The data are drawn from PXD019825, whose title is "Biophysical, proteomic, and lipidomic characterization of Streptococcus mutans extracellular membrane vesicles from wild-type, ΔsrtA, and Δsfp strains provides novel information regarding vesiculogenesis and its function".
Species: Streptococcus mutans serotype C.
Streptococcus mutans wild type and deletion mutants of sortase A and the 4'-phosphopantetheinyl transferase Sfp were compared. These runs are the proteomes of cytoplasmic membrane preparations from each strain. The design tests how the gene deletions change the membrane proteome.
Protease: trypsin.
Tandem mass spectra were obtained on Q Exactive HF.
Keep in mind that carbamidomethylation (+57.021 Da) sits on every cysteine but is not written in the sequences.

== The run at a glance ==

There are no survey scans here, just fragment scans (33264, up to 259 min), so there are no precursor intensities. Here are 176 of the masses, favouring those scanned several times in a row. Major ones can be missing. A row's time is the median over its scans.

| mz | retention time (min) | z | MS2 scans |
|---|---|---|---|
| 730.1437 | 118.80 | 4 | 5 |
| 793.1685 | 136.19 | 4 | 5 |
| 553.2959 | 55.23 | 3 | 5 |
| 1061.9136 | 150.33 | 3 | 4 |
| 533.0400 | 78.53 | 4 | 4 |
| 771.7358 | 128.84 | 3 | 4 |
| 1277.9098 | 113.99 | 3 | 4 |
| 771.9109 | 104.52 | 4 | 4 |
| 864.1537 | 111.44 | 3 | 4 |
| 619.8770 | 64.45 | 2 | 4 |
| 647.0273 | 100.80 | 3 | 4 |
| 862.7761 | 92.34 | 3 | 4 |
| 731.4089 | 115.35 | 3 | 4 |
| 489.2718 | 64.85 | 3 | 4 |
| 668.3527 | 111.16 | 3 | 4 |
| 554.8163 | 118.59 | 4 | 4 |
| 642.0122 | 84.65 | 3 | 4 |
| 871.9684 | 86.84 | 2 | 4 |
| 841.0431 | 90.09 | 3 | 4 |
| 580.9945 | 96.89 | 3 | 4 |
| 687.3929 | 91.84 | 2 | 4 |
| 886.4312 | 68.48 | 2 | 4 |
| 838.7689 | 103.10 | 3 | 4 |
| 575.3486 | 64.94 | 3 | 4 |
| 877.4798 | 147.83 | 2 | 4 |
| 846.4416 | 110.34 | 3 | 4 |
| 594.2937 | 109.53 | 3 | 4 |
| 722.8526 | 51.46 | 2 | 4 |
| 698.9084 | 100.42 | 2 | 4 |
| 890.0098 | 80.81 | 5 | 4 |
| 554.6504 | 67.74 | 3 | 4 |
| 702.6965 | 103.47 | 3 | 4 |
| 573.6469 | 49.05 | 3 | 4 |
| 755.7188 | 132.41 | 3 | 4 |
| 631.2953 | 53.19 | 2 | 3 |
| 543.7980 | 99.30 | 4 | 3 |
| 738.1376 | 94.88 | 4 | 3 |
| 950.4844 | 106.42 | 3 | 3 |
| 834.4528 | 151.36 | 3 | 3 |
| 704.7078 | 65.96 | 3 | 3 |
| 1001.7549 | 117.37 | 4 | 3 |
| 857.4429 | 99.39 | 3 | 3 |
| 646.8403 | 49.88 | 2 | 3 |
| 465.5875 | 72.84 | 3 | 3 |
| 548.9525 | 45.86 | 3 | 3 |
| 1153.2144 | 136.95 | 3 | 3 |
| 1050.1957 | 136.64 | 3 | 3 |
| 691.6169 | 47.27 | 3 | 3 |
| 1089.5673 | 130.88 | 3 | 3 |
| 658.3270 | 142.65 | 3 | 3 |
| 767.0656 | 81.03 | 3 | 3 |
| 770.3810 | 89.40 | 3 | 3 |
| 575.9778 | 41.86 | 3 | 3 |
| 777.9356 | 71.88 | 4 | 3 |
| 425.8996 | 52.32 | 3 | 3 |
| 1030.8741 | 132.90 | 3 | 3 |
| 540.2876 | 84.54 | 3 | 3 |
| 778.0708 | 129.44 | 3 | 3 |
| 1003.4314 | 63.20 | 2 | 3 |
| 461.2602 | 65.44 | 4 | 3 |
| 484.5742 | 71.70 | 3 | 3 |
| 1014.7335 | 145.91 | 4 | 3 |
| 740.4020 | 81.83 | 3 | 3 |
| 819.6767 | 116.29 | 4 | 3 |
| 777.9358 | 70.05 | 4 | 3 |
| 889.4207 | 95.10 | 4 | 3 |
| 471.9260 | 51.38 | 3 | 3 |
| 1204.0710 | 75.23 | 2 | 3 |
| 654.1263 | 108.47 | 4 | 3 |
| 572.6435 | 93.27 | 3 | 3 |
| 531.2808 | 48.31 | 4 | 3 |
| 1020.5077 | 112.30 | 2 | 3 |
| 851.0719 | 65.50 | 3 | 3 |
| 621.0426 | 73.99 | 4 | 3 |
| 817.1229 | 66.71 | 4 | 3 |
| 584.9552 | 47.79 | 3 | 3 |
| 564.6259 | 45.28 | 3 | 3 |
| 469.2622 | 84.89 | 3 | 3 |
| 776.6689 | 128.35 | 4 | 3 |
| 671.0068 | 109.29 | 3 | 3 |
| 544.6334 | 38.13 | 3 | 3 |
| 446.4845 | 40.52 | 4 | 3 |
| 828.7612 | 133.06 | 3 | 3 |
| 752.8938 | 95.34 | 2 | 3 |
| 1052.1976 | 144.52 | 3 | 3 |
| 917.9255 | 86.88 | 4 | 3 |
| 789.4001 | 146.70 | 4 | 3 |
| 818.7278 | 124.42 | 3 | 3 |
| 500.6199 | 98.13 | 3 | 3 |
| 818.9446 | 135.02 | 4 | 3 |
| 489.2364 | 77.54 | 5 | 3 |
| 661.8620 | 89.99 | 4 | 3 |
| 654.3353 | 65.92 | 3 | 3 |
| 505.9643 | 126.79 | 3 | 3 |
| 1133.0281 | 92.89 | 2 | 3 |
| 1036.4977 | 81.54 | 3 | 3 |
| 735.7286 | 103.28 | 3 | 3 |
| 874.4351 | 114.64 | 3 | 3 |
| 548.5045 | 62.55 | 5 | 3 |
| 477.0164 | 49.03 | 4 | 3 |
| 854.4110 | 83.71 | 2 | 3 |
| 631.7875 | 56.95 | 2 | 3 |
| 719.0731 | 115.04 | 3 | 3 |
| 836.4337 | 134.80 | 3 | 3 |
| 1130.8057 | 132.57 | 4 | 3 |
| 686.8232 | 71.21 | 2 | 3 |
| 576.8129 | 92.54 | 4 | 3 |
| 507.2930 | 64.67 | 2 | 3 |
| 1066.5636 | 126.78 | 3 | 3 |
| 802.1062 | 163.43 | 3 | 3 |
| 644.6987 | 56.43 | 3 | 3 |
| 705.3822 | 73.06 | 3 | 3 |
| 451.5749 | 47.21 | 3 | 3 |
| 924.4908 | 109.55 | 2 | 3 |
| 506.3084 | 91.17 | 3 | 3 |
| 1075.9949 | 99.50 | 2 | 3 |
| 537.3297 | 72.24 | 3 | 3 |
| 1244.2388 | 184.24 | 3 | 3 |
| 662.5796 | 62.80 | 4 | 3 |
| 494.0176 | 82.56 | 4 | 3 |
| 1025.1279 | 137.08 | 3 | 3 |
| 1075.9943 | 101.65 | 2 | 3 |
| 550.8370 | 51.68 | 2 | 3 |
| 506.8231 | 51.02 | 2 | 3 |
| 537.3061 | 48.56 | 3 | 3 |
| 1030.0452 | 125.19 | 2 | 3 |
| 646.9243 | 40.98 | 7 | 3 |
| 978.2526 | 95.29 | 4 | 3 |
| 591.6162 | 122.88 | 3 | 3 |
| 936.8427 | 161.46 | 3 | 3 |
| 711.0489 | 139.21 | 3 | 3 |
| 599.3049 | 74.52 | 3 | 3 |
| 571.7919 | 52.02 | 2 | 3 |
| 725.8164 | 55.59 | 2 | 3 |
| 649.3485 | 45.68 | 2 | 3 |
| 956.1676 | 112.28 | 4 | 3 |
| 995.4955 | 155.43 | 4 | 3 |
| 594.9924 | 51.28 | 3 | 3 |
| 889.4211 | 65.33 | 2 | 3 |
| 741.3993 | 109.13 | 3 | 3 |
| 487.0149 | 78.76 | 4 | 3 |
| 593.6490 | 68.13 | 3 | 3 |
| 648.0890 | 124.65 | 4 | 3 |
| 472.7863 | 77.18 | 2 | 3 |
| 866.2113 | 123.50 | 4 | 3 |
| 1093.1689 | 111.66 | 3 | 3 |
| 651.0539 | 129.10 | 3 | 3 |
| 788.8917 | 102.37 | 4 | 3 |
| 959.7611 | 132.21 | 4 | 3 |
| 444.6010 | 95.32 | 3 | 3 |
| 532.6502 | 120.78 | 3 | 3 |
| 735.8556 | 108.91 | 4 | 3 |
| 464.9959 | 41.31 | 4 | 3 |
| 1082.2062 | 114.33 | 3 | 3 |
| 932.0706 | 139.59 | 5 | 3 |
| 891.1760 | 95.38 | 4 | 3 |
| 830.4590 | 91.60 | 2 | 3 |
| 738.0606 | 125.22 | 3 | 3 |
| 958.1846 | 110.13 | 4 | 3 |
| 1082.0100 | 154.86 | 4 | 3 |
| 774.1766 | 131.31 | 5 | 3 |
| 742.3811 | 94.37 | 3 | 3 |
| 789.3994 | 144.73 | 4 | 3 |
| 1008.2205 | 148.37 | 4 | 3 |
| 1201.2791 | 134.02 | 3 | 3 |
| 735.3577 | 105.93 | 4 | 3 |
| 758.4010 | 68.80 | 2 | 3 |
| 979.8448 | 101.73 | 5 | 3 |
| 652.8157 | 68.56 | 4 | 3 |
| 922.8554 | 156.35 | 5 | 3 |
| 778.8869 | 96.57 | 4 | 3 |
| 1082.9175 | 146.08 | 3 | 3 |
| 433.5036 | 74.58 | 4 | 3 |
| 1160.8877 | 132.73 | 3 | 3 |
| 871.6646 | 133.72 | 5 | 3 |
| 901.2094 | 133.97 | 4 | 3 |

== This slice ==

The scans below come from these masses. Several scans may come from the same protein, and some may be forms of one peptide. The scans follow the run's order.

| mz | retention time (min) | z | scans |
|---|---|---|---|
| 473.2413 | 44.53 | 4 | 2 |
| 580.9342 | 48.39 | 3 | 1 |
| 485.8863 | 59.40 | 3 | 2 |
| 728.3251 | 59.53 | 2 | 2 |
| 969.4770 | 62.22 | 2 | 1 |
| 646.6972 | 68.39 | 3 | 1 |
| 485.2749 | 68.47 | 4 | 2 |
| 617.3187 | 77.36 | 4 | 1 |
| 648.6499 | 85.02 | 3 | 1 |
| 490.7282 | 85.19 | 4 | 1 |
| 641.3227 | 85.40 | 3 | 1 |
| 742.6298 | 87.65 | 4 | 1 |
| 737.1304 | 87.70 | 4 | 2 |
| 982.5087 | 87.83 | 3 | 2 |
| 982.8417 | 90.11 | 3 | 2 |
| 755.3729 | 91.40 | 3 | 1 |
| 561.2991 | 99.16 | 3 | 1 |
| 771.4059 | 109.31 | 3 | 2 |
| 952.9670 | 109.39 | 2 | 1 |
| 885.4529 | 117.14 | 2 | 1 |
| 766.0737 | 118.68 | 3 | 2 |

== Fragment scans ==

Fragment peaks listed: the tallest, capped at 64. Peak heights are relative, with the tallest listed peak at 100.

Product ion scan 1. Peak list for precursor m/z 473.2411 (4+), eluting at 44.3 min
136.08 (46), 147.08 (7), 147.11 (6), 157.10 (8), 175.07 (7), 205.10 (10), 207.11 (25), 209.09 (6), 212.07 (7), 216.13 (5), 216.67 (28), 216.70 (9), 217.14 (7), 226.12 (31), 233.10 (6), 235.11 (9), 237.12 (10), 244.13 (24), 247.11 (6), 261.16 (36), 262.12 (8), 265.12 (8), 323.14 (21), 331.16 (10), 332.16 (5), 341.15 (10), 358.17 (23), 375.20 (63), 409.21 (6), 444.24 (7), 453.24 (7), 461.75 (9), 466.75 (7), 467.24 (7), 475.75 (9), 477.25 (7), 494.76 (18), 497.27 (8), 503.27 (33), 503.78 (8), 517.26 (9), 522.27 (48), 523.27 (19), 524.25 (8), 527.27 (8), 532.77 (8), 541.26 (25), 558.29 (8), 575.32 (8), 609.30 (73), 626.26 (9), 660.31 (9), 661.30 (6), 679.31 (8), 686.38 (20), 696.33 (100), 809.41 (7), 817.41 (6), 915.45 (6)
Leading candidate: KSDLNKYTMISSFNNK, 0.99
From: Amino acid transporter, amino acid-binding protein (SMU_817, Q8DUS9)
Ion assignments:
696.33 y6
609.30 y5
375.20 y3
522.27 y4
136.08 immonium Y
261.16 y2
207.11 int. SF-CO
541.26 b9^2+
244.13 y2-NH3
358.17 y3-NH3
686.38 b6
331.16 b3
205.10 int. TM-CO
237.12 int. YT-CO
475.75 b8^2+
235.11 int. SF
524.25 int. KYTM
262.12 int. FN
679.31 y6-NH3
265.12 int. YT
532.77 b9-NH3^2+
558.29 b5
444.24 b4
809.41 y7
147.08 int. SS-CO
467.24 b8-NH3^2+
175.07 int. SS
466.75 b8-H2O^2+
247.11 int. YT-H2O
233.10 int. TM
147.11 y1
216.13 b2
332.16 int. MIS

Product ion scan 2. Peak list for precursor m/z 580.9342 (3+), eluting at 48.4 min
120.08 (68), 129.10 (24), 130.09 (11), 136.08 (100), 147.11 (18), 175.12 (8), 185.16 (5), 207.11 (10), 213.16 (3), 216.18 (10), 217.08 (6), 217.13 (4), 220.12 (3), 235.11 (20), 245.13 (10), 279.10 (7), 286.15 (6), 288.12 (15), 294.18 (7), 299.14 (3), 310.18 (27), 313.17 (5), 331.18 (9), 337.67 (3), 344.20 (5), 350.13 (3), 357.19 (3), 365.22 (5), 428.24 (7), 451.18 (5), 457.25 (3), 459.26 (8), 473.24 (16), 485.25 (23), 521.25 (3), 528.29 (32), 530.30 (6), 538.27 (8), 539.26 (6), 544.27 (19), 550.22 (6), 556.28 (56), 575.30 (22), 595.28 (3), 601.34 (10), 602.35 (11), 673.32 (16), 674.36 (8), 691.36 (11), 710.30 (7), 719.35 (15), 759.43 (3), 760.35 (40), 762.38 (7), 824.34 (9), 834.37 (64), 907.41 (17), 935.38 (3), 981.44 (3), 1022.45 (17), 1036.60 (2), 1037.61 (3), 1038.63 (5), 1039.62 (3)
Leading candidate: ERAQAYDFSEAYYK, 0.99
From: Amino acid transporter, amino acid-binding protein (SMU_817, Q8DUS9)
Ion assignments:
136.08 immonium Y
120.08 immonium F
834.37 b7
556.28 b5
760.35 y6
528.29 a5
310.18 y2
129.10 y1-H2O
485.25 b4
235.11 int. AY
544.27 y4
147.11 y1
1022.45 y8
907.41 y7
673.32 y5
473.24 y3
288.12 int. SEA
719.35 b6
130.09 y1-NH3
207.11 int. AY-CO
538.27 b5-H2O
279.10 int. YD
286.15 b2
217.08 int. SE
539.26 b5-NH3
451.18 int. SEAY
981.44 b8
457.25 a4
357.19 b3
350.13 int. AYD
Probable co-eluting peptide: KAMPFVNQNDDDAFK (3+), giving y2 294.18, b3 331.18, y3 365.22, b4 428.24, b5 575.30, y6 710.30, y7 824.34

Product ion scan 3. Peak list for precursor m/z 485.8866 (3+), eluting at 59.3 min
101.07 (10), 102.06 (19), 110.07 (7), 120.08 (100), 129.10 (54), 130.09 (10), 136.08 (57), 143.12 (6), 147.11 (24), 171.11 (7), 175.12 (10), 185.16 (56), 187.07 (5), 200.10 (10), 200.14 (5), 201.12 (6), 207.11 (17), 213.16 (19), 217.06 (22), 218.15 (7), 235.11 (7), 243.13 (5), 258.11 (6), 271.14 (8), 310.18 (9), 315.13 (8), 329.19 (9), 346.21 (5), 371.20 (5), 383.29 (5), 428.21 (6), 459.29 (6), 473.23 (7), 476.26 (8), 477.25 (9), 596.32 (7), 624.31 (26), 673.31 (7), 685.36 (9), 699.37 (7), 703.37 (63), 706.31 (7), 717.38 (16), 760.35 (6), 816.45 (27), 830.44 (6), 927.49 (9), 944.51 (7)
Against scan 2, the neutral mass is about 285.14 Da lighter. Shared peaks include scan 2's y1, y2, y3, y5 and y6. Moved by the same mass: scan 2's b4 to 200.10 (b2 here), b5 to 271.14 (b3 here).
Leading candidate: AQAYDFSEAYYK, 0.99
From: Amino acid transporter, amino acid-binding protein (SMU_817, Q8DUS9)
Ion assignments:
120.08 immonium F
136.08 immonium Y
129.10 y1-H2O
147.11 y1
102.06 immonium E
200.10 b2
130.09 y1-NH3
101.07 immonium Q
310.18 y2
271.14 b3
673.31 y5
473.23 y3
760.35 y6

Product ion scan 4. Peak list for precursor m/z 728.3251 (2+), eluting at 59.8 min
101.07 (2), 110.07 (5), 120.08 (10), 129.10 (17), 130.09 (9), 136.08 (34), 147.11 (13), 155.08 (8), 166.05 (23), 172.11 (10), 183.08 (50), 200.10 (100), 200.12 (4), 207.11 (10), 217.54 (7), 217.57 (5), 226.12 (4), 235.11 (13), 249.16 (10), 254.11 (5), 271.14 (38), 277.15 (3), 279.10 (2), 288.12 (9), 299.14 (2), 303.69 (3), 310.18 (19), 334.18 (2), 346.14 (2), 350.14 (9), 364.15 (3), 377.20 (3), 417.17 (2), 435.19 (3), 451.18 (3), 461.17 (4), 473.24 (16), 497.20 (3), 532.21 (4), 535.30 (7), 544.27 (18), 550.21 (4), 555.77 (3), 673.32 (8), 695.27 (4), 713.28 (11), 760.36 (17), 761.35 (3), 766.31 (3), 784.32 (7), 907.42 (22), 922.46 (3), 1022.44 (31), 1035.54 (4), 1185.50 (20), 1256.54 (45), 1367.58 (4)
The same neutral mass as scan 3, in a different charge state and at about the same time. The peaks in common include that scan's b2, b3, y1, y2, y3, y5 and y6.
Leading candidate: AQAYDFSEAYYK, 0.99
From: Amino acid transporter, amino acid-binding protein (SMU_817, Q8DUS9)
Ion assignments:
200.10 b2
183.08 b2-NH3
1256.54 y10
271.14 b3
136.08 immonium Y
1022.44 y8
907.42 y7
1185.50 y9
310.18 y2
544.27 y4
760.36 y6
129.10 y1-H2O
473.24 y3
147.11 y1
235.11 int. AY
172.11 a2
207.11 int. AY-CO
120.08 immonium F
288.12 int. SEA
130.09 y1-NH3
350.14 int. AYD
673.32 y5
254.11 b3-NH3
1367.58 y11-NH3
532.21 b5-NH3
364.15 int. FSE
766.31 b7-NH3
451.18 int. SEAY
497.20 int. AYDF
435.19 int. FSEA
279.10 int. YD
417.17 b4-NH3
346.14 int. FSE-H2O
101.07 immonium Q

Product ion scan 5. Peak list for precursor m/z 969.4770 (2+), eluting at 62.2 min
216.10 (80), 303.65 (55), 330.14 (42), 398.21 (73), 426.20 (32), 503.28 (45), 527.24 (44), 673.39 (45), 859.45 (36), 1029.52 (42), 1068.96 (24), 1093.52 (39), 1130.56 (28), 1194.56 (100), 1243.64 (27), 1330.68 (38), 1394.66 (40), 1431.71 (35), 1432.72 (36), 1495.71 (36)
Leading candidate: QSNITSLTSM[Oxidation]GEAVNELK, 0.99
From: Amino acid transporter, amino acid-binding protein (SMU_817, Q8DUS9)
Ion assignments:
1194.56 y11
216.10 b2
673.39 y6
503.28 y4
527.24 b5-NH3
330.14 b3
1029.52 y10-CH4SO
1394.66 y13
1093.52 y10
1330.68 y13-CH4SO
1495.71 y14
859.45 y8
426.20 b4-NH3
1130.56 y11-CH4SO
1243.64 y12-CH4SO

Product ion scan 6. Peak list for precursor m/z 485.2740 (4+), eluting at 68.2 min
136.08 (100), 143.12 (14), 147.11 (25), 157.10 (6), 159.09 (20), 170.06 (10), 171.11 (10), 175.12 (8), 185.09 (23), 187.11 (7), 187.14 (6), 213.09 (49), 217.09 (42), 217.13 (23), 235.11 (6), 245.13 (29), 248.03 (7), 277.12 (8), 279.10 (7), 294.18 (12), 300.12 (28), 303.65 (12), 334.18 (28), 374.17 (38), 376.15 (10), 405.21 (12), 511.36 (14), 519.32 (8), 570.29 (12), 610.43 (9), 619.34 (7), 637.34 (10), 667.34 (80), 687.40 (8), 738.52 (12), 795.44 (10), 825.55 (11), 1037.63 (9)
Leading candidate: KKLVVAVSPDYAPFEFK, 0.90
From: Amino acid transporter, amino acid-binding protein (SMU_817, Q8DUS9)
Ion assignments:
136.08 immonium Y
667.34 y5
213.09 int. PD
374.17 int. PFE
245.13 int. PF
334.18 y5^2+
300.12 int. SPD
147.11 y1
217.13 int. PF-CO
185.09 int. SP
143.12 int. VA-CO
294.18 y2
738.52 b7
570.29 y4
405.21 y3-H2O
825.55 b8
171.11 int. VA
376.15 int. PDY
1037.63 b10
519.32 b10^2+
277.12 int. FE
279.10 int. DY
187.11 int. VS
235.11 int. YA
157.10 int. SP-CO

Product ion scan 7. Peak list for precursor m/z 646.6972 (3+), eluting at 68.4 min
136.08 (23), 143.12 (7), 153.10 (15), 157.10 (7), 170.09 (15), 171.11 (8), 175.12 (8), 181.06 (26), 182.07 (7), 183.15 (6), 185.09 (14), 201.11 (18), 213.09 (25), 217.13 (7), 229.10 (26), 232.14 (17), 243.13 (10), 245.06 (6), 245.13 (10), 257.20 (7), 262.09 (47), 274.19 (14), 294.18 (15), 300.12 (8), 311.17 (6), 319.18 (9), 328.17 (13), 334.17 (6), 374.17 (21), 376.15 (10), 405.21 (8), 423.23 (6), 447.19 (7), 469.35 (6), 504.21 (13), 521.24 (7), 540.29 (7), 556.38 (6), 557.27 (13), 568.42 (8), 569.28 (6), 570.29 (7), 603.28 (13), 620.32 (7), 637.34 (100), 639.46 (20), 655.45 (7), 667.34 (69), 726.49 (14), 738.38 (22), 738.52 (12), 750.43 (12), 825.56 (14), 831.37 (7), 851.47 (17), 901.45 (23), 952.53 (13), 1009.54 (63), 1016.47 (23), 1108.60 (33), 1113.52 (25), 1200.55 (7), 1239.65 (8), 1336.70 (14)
The same neutral mass as scan 6, at another charge and at about the same time. The peaks in common include scan 6's b7, b8, y2, y4, y5 and y5^2+.
Leading candidate: KKLVVAVSPDYAPFEFK, 0.99
From: Amino acid transporter, amino acid-binding protein (SMU_817, Q8DUS9)
Ion assignments:
667.34 y5
1113.52 y9
1016.47 y8
136.08 immonium Y
901.45 y7
738.38 y6
374.17 int. PFE
639.46 b6
294.18 y2
825.56 b8
557.27 y9^2+
738.52 b7
376.15 int. PDY
405.21 y3-H2O
568.42 b5
300.12 int. SPD
570.29 y4
521.24 int. PFEF
1200.55 y10
447.19 int. PDYA
257.20 b2
334.17 y5^2+
469.35 b4
Probable co-eluting peptide: NMIEVPM[Oxidation]VGTTIPHEVR (3+), giving y1 175.12, y2 274.19, y4 540.29, y5 637.34, y6 750.43, b7 831.37, y7 851.47, y8 952.53, y9 1009.54, y10 1108.60

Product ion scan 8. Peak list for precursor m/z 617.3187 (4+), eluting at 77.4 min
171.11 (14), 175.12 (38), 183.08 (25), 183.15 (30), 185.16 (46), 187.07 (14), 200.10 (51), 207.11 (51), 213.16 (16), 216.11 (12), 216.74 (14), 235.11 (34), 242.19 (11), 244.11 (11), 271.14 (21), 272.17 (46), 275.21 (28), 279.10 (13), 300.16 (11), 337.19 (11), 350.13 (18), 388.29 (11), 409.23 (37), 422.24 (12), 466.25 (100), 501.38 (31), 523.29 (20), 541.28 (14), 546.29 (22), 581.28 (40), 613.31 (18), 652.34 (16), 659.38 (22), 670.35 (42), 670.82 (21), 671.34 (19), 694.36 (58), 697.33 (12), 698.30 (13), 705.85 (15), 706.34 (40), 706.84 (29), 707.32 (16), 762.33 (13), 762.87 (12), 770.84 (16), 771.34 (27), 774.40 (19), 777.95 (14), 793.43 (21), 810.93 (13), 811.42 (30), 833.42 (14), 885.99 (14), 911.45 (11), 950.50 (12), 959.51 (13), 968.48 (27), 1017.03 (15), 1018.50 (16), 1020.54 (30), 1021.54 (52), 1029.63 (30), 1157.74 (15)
Relative to scan 3, this peptide measures about 1010.61 Da heavier. The peaks in common include scan 3's b2 and b3. Moved by the same mass: that scan's y1 to 1157.74 (y10 here).
Leading candidate: AQAYDFSEAYYKTENAILIKK, 0.99
From: Amino acid transporter, amino acid-binding protein (SMU_817, Q8DUS9)
Ion assignments:
200.10 b2
501.38 y4
1029.63 y9
275.21 y2
183.08 b2-NH3
271.14 b3
1157.74 y10
1017.03 y17^2+
777.95 y13^2+
885.99 y15^2+
959.51 y16^2+
388.29 y3

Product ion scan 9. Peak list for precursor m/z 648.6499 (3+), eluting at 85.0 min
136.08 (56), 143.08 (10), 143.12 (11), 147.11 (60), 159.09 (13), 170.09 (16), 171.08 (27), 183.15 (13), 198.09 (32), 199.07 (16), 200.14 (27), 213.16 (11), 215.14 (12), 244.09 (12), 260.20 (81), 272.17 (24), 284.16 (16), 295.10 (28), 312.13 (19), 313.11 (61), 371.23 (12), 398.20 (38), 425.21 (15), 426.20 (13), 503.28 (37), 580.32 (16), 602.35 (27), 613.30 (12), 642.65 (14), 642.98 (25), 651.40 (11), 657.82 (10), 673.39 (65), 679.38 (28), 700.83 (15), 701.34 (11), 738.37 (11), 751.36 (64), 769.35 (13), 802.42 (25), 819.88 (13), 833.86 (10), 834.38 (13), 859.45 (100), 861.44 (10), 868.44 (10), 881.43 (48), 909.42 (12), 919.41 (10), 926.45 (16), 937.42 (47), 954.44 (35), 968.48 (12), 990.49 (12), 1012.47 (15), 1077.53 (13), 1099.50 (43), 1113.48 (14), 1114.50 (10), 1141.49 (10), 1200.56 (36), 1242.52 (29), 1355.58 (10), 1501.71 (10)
Leading candidate: no confident match

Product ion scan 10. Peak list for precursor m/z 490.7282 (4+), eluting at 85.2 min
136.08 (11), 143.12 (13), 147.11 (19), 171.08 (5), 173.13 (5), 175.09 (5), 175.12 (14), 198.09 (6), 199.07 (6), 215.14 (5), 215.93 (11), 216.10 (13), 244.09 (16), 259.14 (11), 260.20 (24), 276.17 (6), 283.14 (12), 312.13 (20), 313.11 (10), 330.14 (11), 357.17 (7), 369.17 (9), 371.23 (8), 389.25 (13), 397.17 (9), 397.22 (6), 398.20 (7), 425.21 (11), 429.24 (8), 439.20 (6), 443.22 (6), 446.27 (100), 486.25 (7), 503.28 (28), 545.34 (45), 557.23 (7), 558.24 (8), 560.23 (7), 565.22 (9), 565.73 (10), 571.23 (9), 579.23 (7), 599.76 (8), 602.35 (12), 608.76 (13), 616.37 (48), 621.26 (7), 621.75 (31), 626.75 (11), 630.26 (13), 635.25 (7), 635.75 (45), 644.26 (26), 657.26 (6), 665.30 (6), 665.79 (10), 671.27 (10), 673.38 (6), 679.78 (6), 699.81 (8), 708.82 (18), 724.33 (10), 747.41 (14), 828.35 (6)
Relative to scan 5, the neutral mass is about 21.94 Da heavier. Recurring here: scan 5's b2, b3, y4 and y6.
Leading candidate: QSNITSLTSMGEAVNELK plus a calcium ion in place of two protons (+37.947 Da), site not determined, 0.90
From: Amino acid transporter, amino acid-binding protein (SMU_817, Q8DUS9)
Ion assignments:
503.28 y4
260.20 y2
312.13 b3-H2O
147.11 y1
708.82 y13^2+
608.76 y11^2+
216.10 b2
602.35 y5
330.14 b3
425.21 b4-H2O
313.11 b3-NH3
371.23 y3-H2O
699.81 y13-H2O^2+
599.76 y11-H2O^2+
558.24 y10^2+
486.25 y4-NH3
357.17 int. NEL
443.22 b4
665.30 y12^2+
198.09 b2-H2O
199.07 b2-NH3
673.38 y6

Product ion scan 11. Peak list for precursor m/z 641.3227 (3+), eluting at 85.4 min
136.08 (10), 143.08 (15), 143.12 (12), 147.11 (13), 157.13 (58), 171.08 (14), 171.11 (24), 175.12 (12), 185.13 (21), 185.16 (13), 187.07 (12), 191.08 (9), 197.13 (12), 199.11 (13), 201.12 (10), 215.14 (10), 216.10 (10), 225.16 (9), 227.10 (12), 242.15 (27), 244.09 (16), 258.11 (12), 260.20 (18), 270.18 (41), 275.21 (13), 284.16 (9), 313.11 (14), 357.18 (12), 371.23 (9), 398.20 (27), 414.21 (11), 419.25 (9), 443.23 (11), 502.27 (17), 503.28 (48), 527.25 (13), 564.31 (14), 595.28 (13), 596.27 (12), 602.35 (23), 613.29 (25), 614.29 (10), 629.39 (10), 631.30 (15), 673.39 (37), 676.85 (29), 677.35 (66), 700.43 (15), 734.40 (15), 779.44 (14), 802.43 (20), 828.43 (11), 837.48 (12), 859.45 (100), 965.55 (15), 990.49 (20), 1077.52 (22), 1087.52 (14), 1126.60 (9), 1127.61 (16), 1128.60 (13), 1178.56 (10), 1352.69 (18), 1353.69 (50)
Against scan 5, the neutral mass is about 15.99 Da lighter. Recurring here: scan 5's b2, y4, y6 and y8. Shifted by that mass: scan 5's y10 to 1077.52, y11 to 1178.56.
Leading candidate: QSNITSLTSMGEAVNELK, 0.99
From: Amino acid transporter, amino acid-binding protein (SMU_817, Q8DUS9)
Ion assignments:
859.45 y8
503.28 y4
673.39 y6
613.29 b6-H2O
602.35 y5
1077.52 y10
990.49 y9
802.43 y7
260.20 y2
631.30 b6
313.11 b3-NH3
527.25 b5-NH3
147.11 y1
258.11 int. GEA
357.18 int. NEL
443.23 b4
1178.56 y11
216.10 b2
371.23 y3-H2O
Probable co-eluting peptide: DRVIASWMGAHAVELLR (3+), giving y1 175.12, y5 629.39, y6 700.43, b7 828.43, y9 965.55

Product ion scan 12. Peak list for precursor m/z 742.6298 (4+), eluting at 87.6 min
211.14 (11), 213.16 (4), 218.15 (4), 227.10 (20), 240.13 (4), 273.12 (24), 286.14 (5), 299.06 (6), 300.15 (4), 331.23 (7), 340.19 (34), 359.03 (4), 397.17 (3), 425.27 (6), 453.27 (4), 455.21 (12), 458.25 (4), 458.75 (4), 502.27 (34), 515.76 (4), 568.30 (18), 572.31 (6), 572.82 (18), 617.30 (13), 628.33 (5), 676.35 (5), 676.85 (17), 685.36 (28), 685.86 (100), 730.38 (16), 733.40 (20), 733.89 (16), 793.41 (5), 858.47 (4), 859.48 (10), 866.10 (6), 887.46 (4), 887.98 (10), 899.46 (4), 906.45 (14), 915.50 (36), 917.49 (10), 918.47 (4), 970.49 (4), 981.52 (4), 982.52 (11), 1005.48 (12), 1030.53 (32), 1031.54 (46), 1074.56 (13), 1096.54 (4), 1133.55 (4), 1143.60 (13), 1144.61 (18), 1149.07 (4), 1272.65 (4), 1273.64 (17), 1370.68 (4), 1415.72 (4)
Leading candidate: SGQVDAIDLEKPVAEGYVSQNSDLVLAK + a sodium ion in place of a proton (+21.982 Da) (site open), 0.40
From: Amino acid transporter, amino acid-binding protein (SMU_817, Q8DUS9), if the peptide is right
Ion assignments:
273.12 b3
676.85 b13^2+
906.45 y17^2+
1074.56 y10
859.48 y8
331.23 y3
866.10 y24^3+
218.15 y2
899.46 b9
970.49 y18^2+
1149.07 y21^2+

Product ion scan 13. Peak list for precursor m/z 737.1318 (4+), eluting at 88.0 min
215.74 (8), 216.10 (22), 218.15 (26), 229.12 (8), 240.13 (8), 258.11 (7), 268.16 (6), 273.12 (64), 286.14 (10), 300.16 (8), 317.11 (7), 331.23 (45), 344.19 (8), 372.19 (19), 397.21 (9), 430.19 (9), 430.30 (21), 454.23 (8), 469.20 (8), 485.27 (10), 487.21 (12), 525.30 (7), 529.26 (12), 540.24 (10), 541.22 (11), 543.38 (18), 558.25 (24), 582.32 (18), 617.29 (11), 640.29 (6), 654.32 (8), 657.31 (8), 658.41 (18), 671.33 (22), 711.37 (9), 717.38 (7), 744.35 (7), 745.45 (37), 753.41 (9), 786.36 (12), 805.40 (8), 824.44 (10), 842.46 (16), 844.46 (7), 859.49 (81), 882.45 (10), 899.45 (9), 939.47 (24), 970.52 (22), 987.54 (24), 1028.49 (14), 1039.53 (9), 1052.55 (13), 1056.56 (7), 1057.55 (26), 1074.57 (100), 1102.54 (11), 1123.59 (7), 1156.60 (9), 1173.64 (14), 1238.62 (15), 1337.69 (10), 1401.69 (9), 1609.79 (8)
Leading candidate: SGQVDAIDLEKPVAEGYVSQNSDLVLAK, 0.99
From: Amino acid transporter, amino acid-binding protein (SMU_817, Q8DUS9)
Ion assignments:
1074.57 y10
859.49 y8
273.12 b3
331.23 y3
745.45 y7
218.15 y2
1057.55 y10-NH3
987.54 y9
558.25 b6
216.10 int. SQ
970.52 y9-NH3
671.33 b7
430.30 y4
372.19 b4
543.38 y5
658.41 y6
842.46 y8-NH3
1173.64 y11
1028.49 b10
786.36 b8
487.21 b5
617.29 int. PVAEGY
541.22 b6-NH3
485.27 y9-H2O^2+
540.24 b6-H2O
286.14 int. VDA
899.45 b9
1609.79 b16
469.20 b5-H2O
344.19 a4
229.12 int. ID
805.40 b16^2+
454.23 int. PVAEG
300.16 int. DAI
1056.56 y10-H2O
258.11 int. AEG
317.11 int. NSD
268.16 int. PVA

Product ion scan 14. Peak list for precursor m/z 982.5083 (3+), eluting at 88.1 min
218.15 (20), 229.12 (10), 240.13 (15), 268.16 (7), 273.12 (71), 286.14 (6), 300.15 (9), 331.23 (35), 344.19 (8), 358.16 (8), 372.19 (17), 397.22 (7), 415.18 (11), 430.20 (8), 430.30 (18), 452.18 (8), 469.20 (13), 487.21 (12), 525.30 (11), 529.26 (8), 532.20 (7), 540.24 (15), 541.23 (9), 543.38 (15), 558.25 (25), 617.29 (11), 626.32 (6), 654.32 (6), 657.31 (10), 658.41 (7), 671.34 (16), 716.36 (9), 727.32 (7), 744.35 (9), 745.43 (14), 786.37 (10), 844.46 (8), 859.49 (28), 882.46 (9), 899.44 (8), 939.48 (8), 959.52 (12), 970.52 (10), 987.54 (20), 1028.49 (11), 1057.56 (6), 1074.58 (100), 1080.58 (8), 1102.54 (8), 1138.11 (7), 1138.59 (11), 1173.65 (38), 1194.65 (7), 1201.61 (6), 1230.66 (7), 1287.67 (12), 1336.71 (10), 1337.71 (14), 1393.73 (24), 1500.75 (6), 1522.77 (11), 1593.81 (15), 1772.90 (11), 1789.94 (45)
The same neutral mass as scan 13, at another charge and at about the same time. The peaks in common include scan 13's y3, y4, y5, y6, y8, y9, y10 and y11.
Leading candidate: SGQVDAIDLEKPVAEGYVSQNSDLVLAK, 0.99
From: Amino acid transporter, amino acid-binding protein (SMU_817, Q8DUS9)
Ion assignments:
1074.58 y10
273.12 b3
1789.94 y17
1173.65 y11
331.23 y3
859.49 y8
558.25 b6
1393.73 y13
218.15 y2
987.54 y9
430.30 y4
372.19 b4
671.34 b7
540.24 b6-H2O
543.38 y5
1593.81 y15
1337.71 y12 isotope
469.20 b5-H2O
959.52 y18^2+
487.21 b5
1287.67 y24^2+
1028.49 b10
1522.77 y14
617.29 int. PVAEGY
229.12 int. ID
1336.71 y12
970.52 y9-NH3
786.37 b8
300.15 int. DAI
541.23 b6-NH3
1080.58 y20^2+
344.19 a4
899.44 b9
358.16 int. DLE
658.41 y6
268.16 int. PVA
286.14 int. VDA
1057.56 y10-NH3

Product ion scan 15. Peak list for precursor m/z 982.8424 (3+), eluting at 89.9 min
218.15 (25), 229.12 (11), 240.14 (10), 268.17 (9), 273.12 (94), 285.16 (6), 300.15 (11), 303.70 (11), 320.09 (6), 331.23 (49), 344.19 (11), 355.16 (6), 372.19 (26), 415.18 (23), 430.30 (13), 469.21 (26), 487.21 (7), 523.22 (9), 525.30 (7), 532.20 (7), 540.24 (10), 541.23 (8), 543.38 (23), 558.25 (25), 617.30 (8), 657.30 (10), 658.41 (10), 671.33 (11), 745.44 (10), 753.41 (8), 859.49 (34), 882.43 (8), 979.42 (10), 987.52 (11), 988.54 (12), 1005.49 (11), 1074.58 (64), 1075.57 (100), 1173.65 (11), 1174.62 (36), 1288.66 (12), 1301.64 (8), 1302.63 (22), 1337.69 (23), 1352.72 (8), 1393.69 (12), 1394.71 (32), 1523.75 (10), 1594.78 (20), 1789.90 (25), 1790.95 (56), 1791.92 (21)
Compared with scan 14, this peptide measures about 1.00 Da heavier. Recurring here: that scan's b6, b7, y2, y3, y4, y5, y6 and y8. Shifted by that mass: scan 14's y9 to 988.54, y10 to 1075.57, y11 to 1174.62, y12 to 1337.69, y13 to 1394.71.
Leading candidate: SGQVDAIDLEKPVAEGYVSQ[Deamidated]NSDLVLAK, 0.95
From: Amino acid transporter, amino acid-binding protein (SMU_817, Q8DUS9)
Ion assignments:
1075.57 y10
273.12 b3
1790.95 y17
331.23 y3
1174.62 y11
859.49 y8
1394.71 y13
469.21 b5-H2O
372.19 b4
218.15 y2
558.25 b6
1337.69 y12
543.38 y5
415.18 int. DAID
1594.78 y15
430.30 y4
988.54 y9
671.33 b7
344.19 a4
229.12 int. ID
300.15 int. DAI
1523.75 y14
540.24 b6-H2O
658.41 y6
745.44 y7
268.17 int. PVA
882.43 b9-NH3
1352.72 b13
541.23 b6-NH3
487.21 b5
355.16 b4-NH3

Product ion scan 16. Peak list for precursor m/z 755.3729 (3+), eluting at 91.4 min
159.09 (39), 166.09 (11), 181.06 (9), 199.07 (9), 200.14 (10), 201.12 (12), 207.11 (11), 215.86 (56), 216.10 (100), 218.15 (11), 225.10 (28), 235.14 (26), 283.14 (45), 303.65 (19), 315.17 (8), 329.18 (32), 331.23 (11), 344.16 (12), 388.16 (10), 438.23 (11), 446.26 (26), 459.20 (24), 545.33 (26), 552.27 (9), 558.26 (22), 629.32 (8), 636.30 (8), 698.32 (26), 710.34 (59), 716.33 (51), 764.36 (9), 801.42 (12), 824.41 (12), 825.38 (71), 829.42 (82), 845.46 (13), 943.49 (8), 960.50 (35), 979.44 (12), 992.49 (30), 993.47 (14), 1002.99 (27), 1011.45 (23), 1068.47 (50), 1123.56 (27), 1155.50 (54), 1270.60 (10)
Leading candidate: no peptide assigned
Some peaks fit a peptide that may have been co-isolated: SHYAVTGLYFYDNSVVDIAK (3+), giving y2 218.15, b2 225.10, y3 331.23, b3 388.16, y4 446.26, b4 459.20, y5 545.33, b5 558.26, b7 716.33, b8 829.42, y9 960.50, b9 992.49, y10 1123.56

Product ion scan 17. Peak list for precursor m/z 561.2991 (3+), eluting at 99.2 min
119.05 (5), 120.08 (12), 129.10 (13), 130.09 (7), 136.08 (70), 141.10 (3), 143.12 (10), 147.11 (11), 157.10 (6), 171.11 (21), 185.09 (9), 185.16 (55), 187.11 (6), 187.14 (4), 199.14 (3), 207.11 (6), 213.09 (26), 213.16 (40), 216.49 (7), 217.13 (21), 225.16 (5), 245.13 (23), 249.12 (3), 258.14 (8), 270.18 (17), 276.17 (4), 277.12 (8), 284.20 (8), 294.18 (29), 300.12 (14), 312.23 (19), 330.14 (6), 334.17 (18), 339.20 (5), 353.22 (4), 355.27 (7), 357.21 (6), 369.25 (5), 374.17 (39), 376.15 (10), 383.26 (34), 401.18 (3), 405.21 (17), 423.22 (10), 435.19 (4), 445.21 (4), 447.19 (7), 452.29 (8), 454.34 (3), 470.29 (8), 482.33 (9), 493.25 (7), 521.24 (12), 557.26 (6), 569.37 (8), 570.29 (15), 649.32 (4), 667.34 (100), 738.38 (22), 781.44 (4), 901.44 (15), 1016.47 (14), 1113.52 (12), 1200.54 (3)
Compared with scan 6, the neutral mass is about 256.19 Da lighter. Shared peaks include that scan's y1, y2, y4, y5 and y5^2+. Shifted by that mass: scan 6's b7 to 482.33 (b5 here), b8 to 569.37 (b6 here), b10 to 781.44 (b8 here).
Leading candidate: LVVAVSPDYAPFEFK, 0.99
From: Amino acid transporter, amino acid-binding protein (SMU_817, Q8DUS9)
Ion assignments:
667.34 y5
136.08 immonium Y
185.16 a2
213.16 b2
374.17 int. PFE
383.26 b4
294.18 y2
213.09 int. PD
245.13 int. PF
738.38 y6
217.13 int. PF-CO
171.11 int. VA
312.23 b3
334.17 y5^2+
405.21 y3-H2O
270.18 int. VVA
901.44 y7
570.29 y4
300.12 int. SPD
1016.47 y8
129.10 y1-H2O
1113.52 y9
120.08 immonium F
521.24 int. PFEF
147.11 y1
423.22 y3
143.12 int. VA-CO
376.15 int. PDY
482.33 b5
185.09 int. SP
258.14 int. AVS
569.37 b6
277.12 int. FE
355.27 a4
130.09 y1-NH3
447.19 int. PDYA
187.11 int. VS
357.21 int. VAVS
557.26 y9^2+
157.10 int. SP-CO
369.25 int. VVAV
445.21 int. APFE
781.44 b8
276.17 y2-H2O
249.12 int. FE-CO
454.34 a5
199.14 int. VV

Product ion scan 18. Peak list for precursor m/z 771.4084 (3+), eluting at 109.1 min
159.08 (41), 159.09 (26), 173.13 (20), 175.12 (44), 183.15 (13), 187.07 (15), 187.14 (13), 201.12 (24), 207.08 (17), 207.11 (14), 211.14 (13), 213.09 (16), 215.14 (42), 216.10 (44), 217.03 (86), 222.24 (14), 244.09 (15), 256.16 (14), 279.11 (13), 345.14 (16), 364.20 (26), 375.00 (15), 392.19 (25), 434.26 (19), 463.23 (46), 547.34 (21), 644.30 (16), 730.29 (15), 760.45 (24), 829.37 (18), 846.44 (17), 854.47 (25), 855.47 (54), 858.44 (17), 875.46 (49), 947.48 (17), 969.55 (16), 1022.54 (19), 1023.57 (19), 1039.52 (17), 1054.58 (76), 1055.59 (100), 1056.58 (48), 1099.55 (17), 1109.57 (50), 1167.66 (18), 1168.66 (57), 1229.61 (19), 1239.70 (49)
Leading candidate: ELGVKLELSSM[Oxidation]SFDNVLSSLK, 0.90
From: Amino acid transporter, amino acid-binding protein (SMU_817, Q8DUS9)
Ion assignments:
1109.57 y10
875.46 y8
1056.58 b10
215.14 a2
760.45 y7
547.34 y5
434.26 y4
1022.54 y9
858.44 y8-NH3
969.55 b9

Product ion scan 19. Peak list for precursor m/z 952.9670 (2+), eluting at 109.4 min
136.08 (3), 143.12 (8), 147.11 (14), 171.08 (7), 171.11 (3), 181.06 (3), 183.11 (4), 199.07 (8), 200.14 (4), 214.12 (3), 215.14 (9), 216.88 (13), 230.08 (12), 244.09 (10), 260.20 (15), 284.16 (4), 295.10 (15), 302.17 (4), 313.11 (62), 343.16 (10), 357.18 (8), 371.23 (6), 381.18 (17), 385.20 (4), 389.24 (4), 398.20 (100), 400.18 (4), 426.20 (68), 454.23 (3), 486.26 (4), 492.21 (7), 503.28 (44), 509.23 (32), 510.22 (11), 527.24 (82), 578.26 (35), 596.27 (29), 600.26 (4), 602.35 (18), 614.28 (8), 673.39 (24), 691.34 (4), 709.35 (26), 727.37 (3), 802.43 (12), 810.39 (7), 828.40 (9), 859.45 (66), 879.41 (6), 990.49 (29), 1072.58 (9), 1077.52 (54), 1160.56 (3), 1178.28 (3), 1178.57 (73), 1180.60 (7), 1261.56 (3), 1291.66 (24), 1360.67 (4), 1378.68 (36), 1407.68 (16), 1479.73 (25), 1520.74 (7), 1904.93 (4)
Against scan 11, the neutral mass is about 17.03 Da lighter. The peaks in common include scan 11's y4, y5, y6, y7, y8, y9, y10 and y11. Moved by the same mass: scan 11's b2 to 199.07, b4 to 426.20, b6 to 614.28.
Leading candidate: [Gln->pyro-Glu]-QSNITSLTSMGEAVNELK, 0.99
From: Amino acid transporter, amino acid-binding protein (SMU_817, Q8DUS9)
Ion assignments:
398.20 a4
527.24 b5
1178.57 y11
426.20 b4
859.45 y8
313.11 b3
1077.52 y10
503.28 y4
1378.68 y13
509.23 b5-H2O
596.27 b6-H2O
990.49 y9
709.35 b7-H2O
1479.73 y14
1291.66 y12
673.39 y6
602.35 y5
260.20 y2
295.10 b3-H2O
147.11 y1
802.43 y7
510.22 b5-NH3
244.09 int. NE
343.16 int. VNE
828.40 b8
215.14 int. IT
357.18 int. NEL
614.28 b6
143.12 int. AV-CO
199.07 b2
171.08 a2
371.23 y3-H2O
1904.93 precursor
284.16 int. ITS-H2O
302.17 int. ITS
1360.67 y13-H2O
389.24 y3
486.26 y4-NH3
171.11 int. AV
1160.56 y11-H2O
214.12 int. VN
181.06 b2-H2O
727.37 b7

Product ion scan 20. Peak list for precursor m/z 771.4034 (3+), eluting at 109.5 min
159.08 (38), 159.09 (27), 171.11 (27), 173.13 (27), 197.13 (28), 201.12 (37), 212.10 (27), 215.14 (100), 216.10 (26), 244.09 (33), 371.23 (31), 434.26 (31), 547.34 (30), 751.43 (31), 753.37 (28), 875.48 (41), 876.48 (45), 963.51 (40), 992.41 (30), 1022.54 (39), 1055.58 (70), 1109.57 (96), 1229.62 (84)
Same precursor as scan 18 and at about the same time. The peaks in common include that scan's y4, y5, y8, y9 and y10.
Leading candidate: ELGVKLELSSM[Oxidation]SFDNVLSSLK, 0.90
From: Amino acid transporter, amino acid-binding protein (SMU_817, Q8DUS9)
Ion assignments:
215.14 a2
1109.57 y10
876.48 y8 isotope
875.48 y8
1022.54 y9
751.43 b7-H2O
434.26 y4
371.23 int. KLE
547.34 y5

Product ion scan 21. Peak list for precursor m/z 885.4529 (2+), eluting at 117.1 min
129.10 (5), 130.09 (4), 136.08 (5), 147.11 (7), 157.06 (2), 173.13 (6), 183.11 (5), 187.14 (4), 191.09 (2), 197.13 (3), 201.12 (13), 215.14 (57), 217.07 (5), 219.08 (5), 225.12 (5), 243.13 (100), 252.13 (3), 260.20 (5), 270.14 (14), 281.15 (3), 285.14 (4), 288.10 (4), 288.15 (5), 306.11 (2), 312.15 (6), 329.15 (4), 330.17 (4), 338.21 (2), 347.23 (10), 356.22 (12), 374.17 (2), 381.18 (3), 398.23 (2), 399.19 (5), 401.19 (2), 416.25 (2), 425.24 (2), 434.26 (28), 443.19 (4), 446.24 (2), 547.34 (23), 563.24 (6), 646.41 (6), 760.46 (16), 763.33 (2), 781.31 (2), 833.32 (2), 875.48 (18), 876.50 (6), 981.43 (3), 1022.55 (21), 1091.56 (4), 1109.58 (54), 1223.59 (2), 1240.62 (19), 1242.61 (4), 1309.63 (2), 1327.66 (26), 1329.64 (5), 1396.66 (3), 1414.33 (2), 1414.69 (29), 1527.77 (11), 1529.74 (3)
Against scan 20, this peptide measures about 542.30 Da lighter. Recurring here: scan 20's y4, y5, y8, y9 and y10.
Leading candidate: LELSSMSFDNVLSSLK, 0.99
From: Amino acid transporter, amino acid-binding protein (SMU_817, Q8DUS9)
Ion assignments:
243.13 b2
215.14 a2
1109.58 y10
1414.69 y13
434.26 y4
1327.66 y12
547.34 y5
1022.55 y9
1240.62 y11
875.48 y8
760.46 y7
270.14 int. LSS-H2O
201.12 int. LS
356.22 b3
1527.77 y14
347.23 y3
147.11 y1
312.15 int. ELS-H2O
173.13 int. LS-CO
646.41 y6
129.10 y1-H2O
183.11 int. LS-H2O
288.15 int. LSS
225.12 b2-H2O
260.20 y2
219.08 int. SM
288.10 int. SSM-H2O
1091.56 y10-H2O
329.15 int. DNV
330.17 int. ELS
130.09 y1-NH3
1396.66 y13-H2O
1223.59 y11-NH3
306.11 int. SSM
191.09 int. SM-CO
425.24 b4-H2O
416.25 y4-H2O
338.21 b3-H2O

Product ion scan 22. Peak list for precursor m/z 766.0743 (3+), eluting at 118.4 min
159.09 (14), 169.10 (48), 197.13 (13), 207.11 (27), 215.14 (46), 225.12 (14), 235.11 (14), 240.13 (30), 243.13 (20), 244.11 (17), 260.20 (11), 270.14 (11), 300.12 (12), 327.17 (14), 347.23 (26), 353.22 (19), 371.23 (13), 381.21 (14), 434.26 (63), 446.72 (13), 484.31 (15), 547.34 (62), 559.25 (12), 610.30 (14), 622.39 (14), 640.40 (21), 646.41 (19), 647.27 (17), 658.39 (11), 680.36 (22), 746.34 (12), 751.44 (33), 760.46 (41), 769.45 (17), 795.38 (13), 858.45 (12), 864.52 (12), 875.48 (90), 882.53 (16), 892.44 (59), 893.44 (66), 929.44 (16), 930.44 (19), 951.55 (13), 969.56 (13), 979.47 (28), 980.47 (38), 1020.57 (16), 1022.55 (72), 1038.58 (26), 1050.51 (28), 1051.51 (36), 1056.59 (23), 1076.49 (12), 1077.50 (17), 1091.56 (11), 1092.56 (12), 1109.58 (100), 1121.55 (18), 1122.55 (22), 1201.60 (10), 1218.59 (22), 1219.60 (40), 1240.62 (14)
Relative to scan 20, this peptide measures about 15.99 Da lighter. Recurring here: that scan's y4, y5, y8, y9 and y10.
Leading candidate: ELGVKLELSSMSFDNVLSSLK, 0.99
From: Amino acid transporter, amino acid-binding protein (SMU_817, Q8DUS9)
Ion assignments:
1109.58 y10
875.48 y8
1022.55 y9
434.26 y4
547.34 y5
215.14 a2
760.46 y7
751.44 b7-H2O
207.11 int. SF-CO
347.23 y3
1038.58 b10-H2O
1056.59 b10
640.40 b6
243.13 b2
353.22 int. KLE-H2O
646.41 y6
769.45 b7
882.53 b8
484.31 int. KLEL
225.12 b2-H2O
235.11 int. SF
622.39 b6-H2O
1240.62 y11
381.21 b4-H2O
969.56 b9
951.55 b9-H2O
371.23 int. KLE
1092.56 y10-NH3
864.52 b8-H2O
858.45 y8-NH3
1091.56 y10-H2O
260.20 y2
Probable co-eluting peptide: WGISDIEAGFPAASPDSFEAVK (3+), giving b2 244.11, b5 559.25, y6 680.36, y7 795.38, y8 892.44, b9 929.44, y9 979.47, y10 1050.51, y11 1121.55, y12 1218.59

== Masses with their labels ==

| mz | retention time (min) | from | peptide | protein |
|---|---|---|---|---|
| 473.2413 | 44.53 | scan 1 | KSDLNKYTMISSFNNK | Amino acid transporter, amino acid-binding protein (Q8DUS9) |
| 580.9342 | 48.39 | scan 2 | ERAQAYDFSEAYYK | Amino acid transporter, amino acid-binding protein (Q8DUS9) |
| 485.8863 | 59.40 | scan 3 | AQAYDFSEAYYK | Amino acid transporter, amino acid-binding protein (Q8DUS9) |
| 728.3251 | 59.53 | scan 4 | AQAYDFSEAYYK | Amino acid transporter, amino acid-binding protein (Q8DUS9) |
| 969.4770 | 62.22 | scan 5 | QSNITSLTSM[Oxidation]GEAVNELK | Amino acid transporter, amino acid-binding protein (Q8DUS9) |
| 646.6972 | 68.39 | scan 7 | KKLVVAVSPDYAPFEFK | Amino acid transporter, amino acid-binding protein (Q8DUS9) |
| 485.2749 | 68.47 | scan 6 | KKLVVAVSPDYAPFEFK | Amino acid transporter, amino acid-binding protein (Q8DUS9) |
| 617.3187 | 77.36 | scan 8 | AQAYDFSEAYYKTENAILIKK | Amino acid transporter, amino acid-binding protein (Q8DUS9) |
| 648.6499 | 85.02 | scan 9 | unlabelled | - |
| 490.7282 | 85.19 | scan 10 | QSNITSLTSMGEAVNELK with a calcium ion in place of two protons (+37.947 Da); the site is not settled | Amino acid transporter, amino acid-binding protein (Q8DUS9) |
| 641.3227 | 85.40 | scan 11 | QSNITSLTSMGEAVNELK | Amino acid transporter, amino acid-binding protein (Q8DUS9) |
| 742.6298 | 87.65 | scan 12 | SGQVDAIDLEKPVAEGYVSQNSDLVLAK, carrying a sodium ion in place of a proton (+21.982 Da) at an undetermined site (only a guess) | Amino acid transporter, amino acid-binding protein (Q8DUS9), if the peptide is right |
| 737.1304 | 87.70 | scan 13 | SGQVDAIDLEKPVAEGYVSQNSDLVLAK | Amino acid transporter, amino acid-binding protein (Q8DUS9) |
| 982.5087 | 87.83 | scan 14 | SGQVDAIDLEKPVAEGYVSQNSDLVLAK | Amino acid transporter, amino acid-binding protein (Q8DUS9) |
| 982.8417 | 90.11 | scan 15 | SGQVDAIDLEKPVAEGYVSQ[Deamidated]NSDLVLAK | Amino acid transporter, amino acid-binding protein (Q8DUS9) |
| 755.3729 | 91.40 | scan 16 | unlabelled | - |
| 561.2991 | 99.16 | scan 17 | LVVAVSPDYAPFEFK | Amino acid transporter, amino acid-binding protein (Q8DUS9) |
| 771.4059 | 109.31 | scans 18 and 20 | ELGVKLELSSM[Oxidation]SFDNVLSSLK | Amino acid transporter, amino acid-binding protein (Q8DUS9) |
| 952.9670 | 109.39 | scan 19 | [Gln->pyro-Glu]-QSNITSLTSMGEAVNELK | Amino acid transporter, amino acid-binding protein (Q8DUS9) |
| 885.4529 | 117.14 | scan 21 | LELSSMSFDNVLSSLK | Amino acid transporter, amino acid-binding protein (Q8DUS9) |
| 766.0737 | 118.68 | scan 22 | ELGVKLELSSMSFDNVLSSLK | Amino acid transporter, amino acid-binding protein (Q8DUS9) |

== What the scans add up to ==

- Scans 1, 2, 3, 4, 5, 6, 7, 8, 10, 11, 13, 14, 15, 17, 18, 19, 20, 21 and 22: 10 peptides of Amino acid transporter, amino acid-binding protein (SMU_817, Q8DUS9). These scans cover residues 38-54, 77-97, 113-150 and 171-216 of its 271 residues. Scan 12 may belong here too.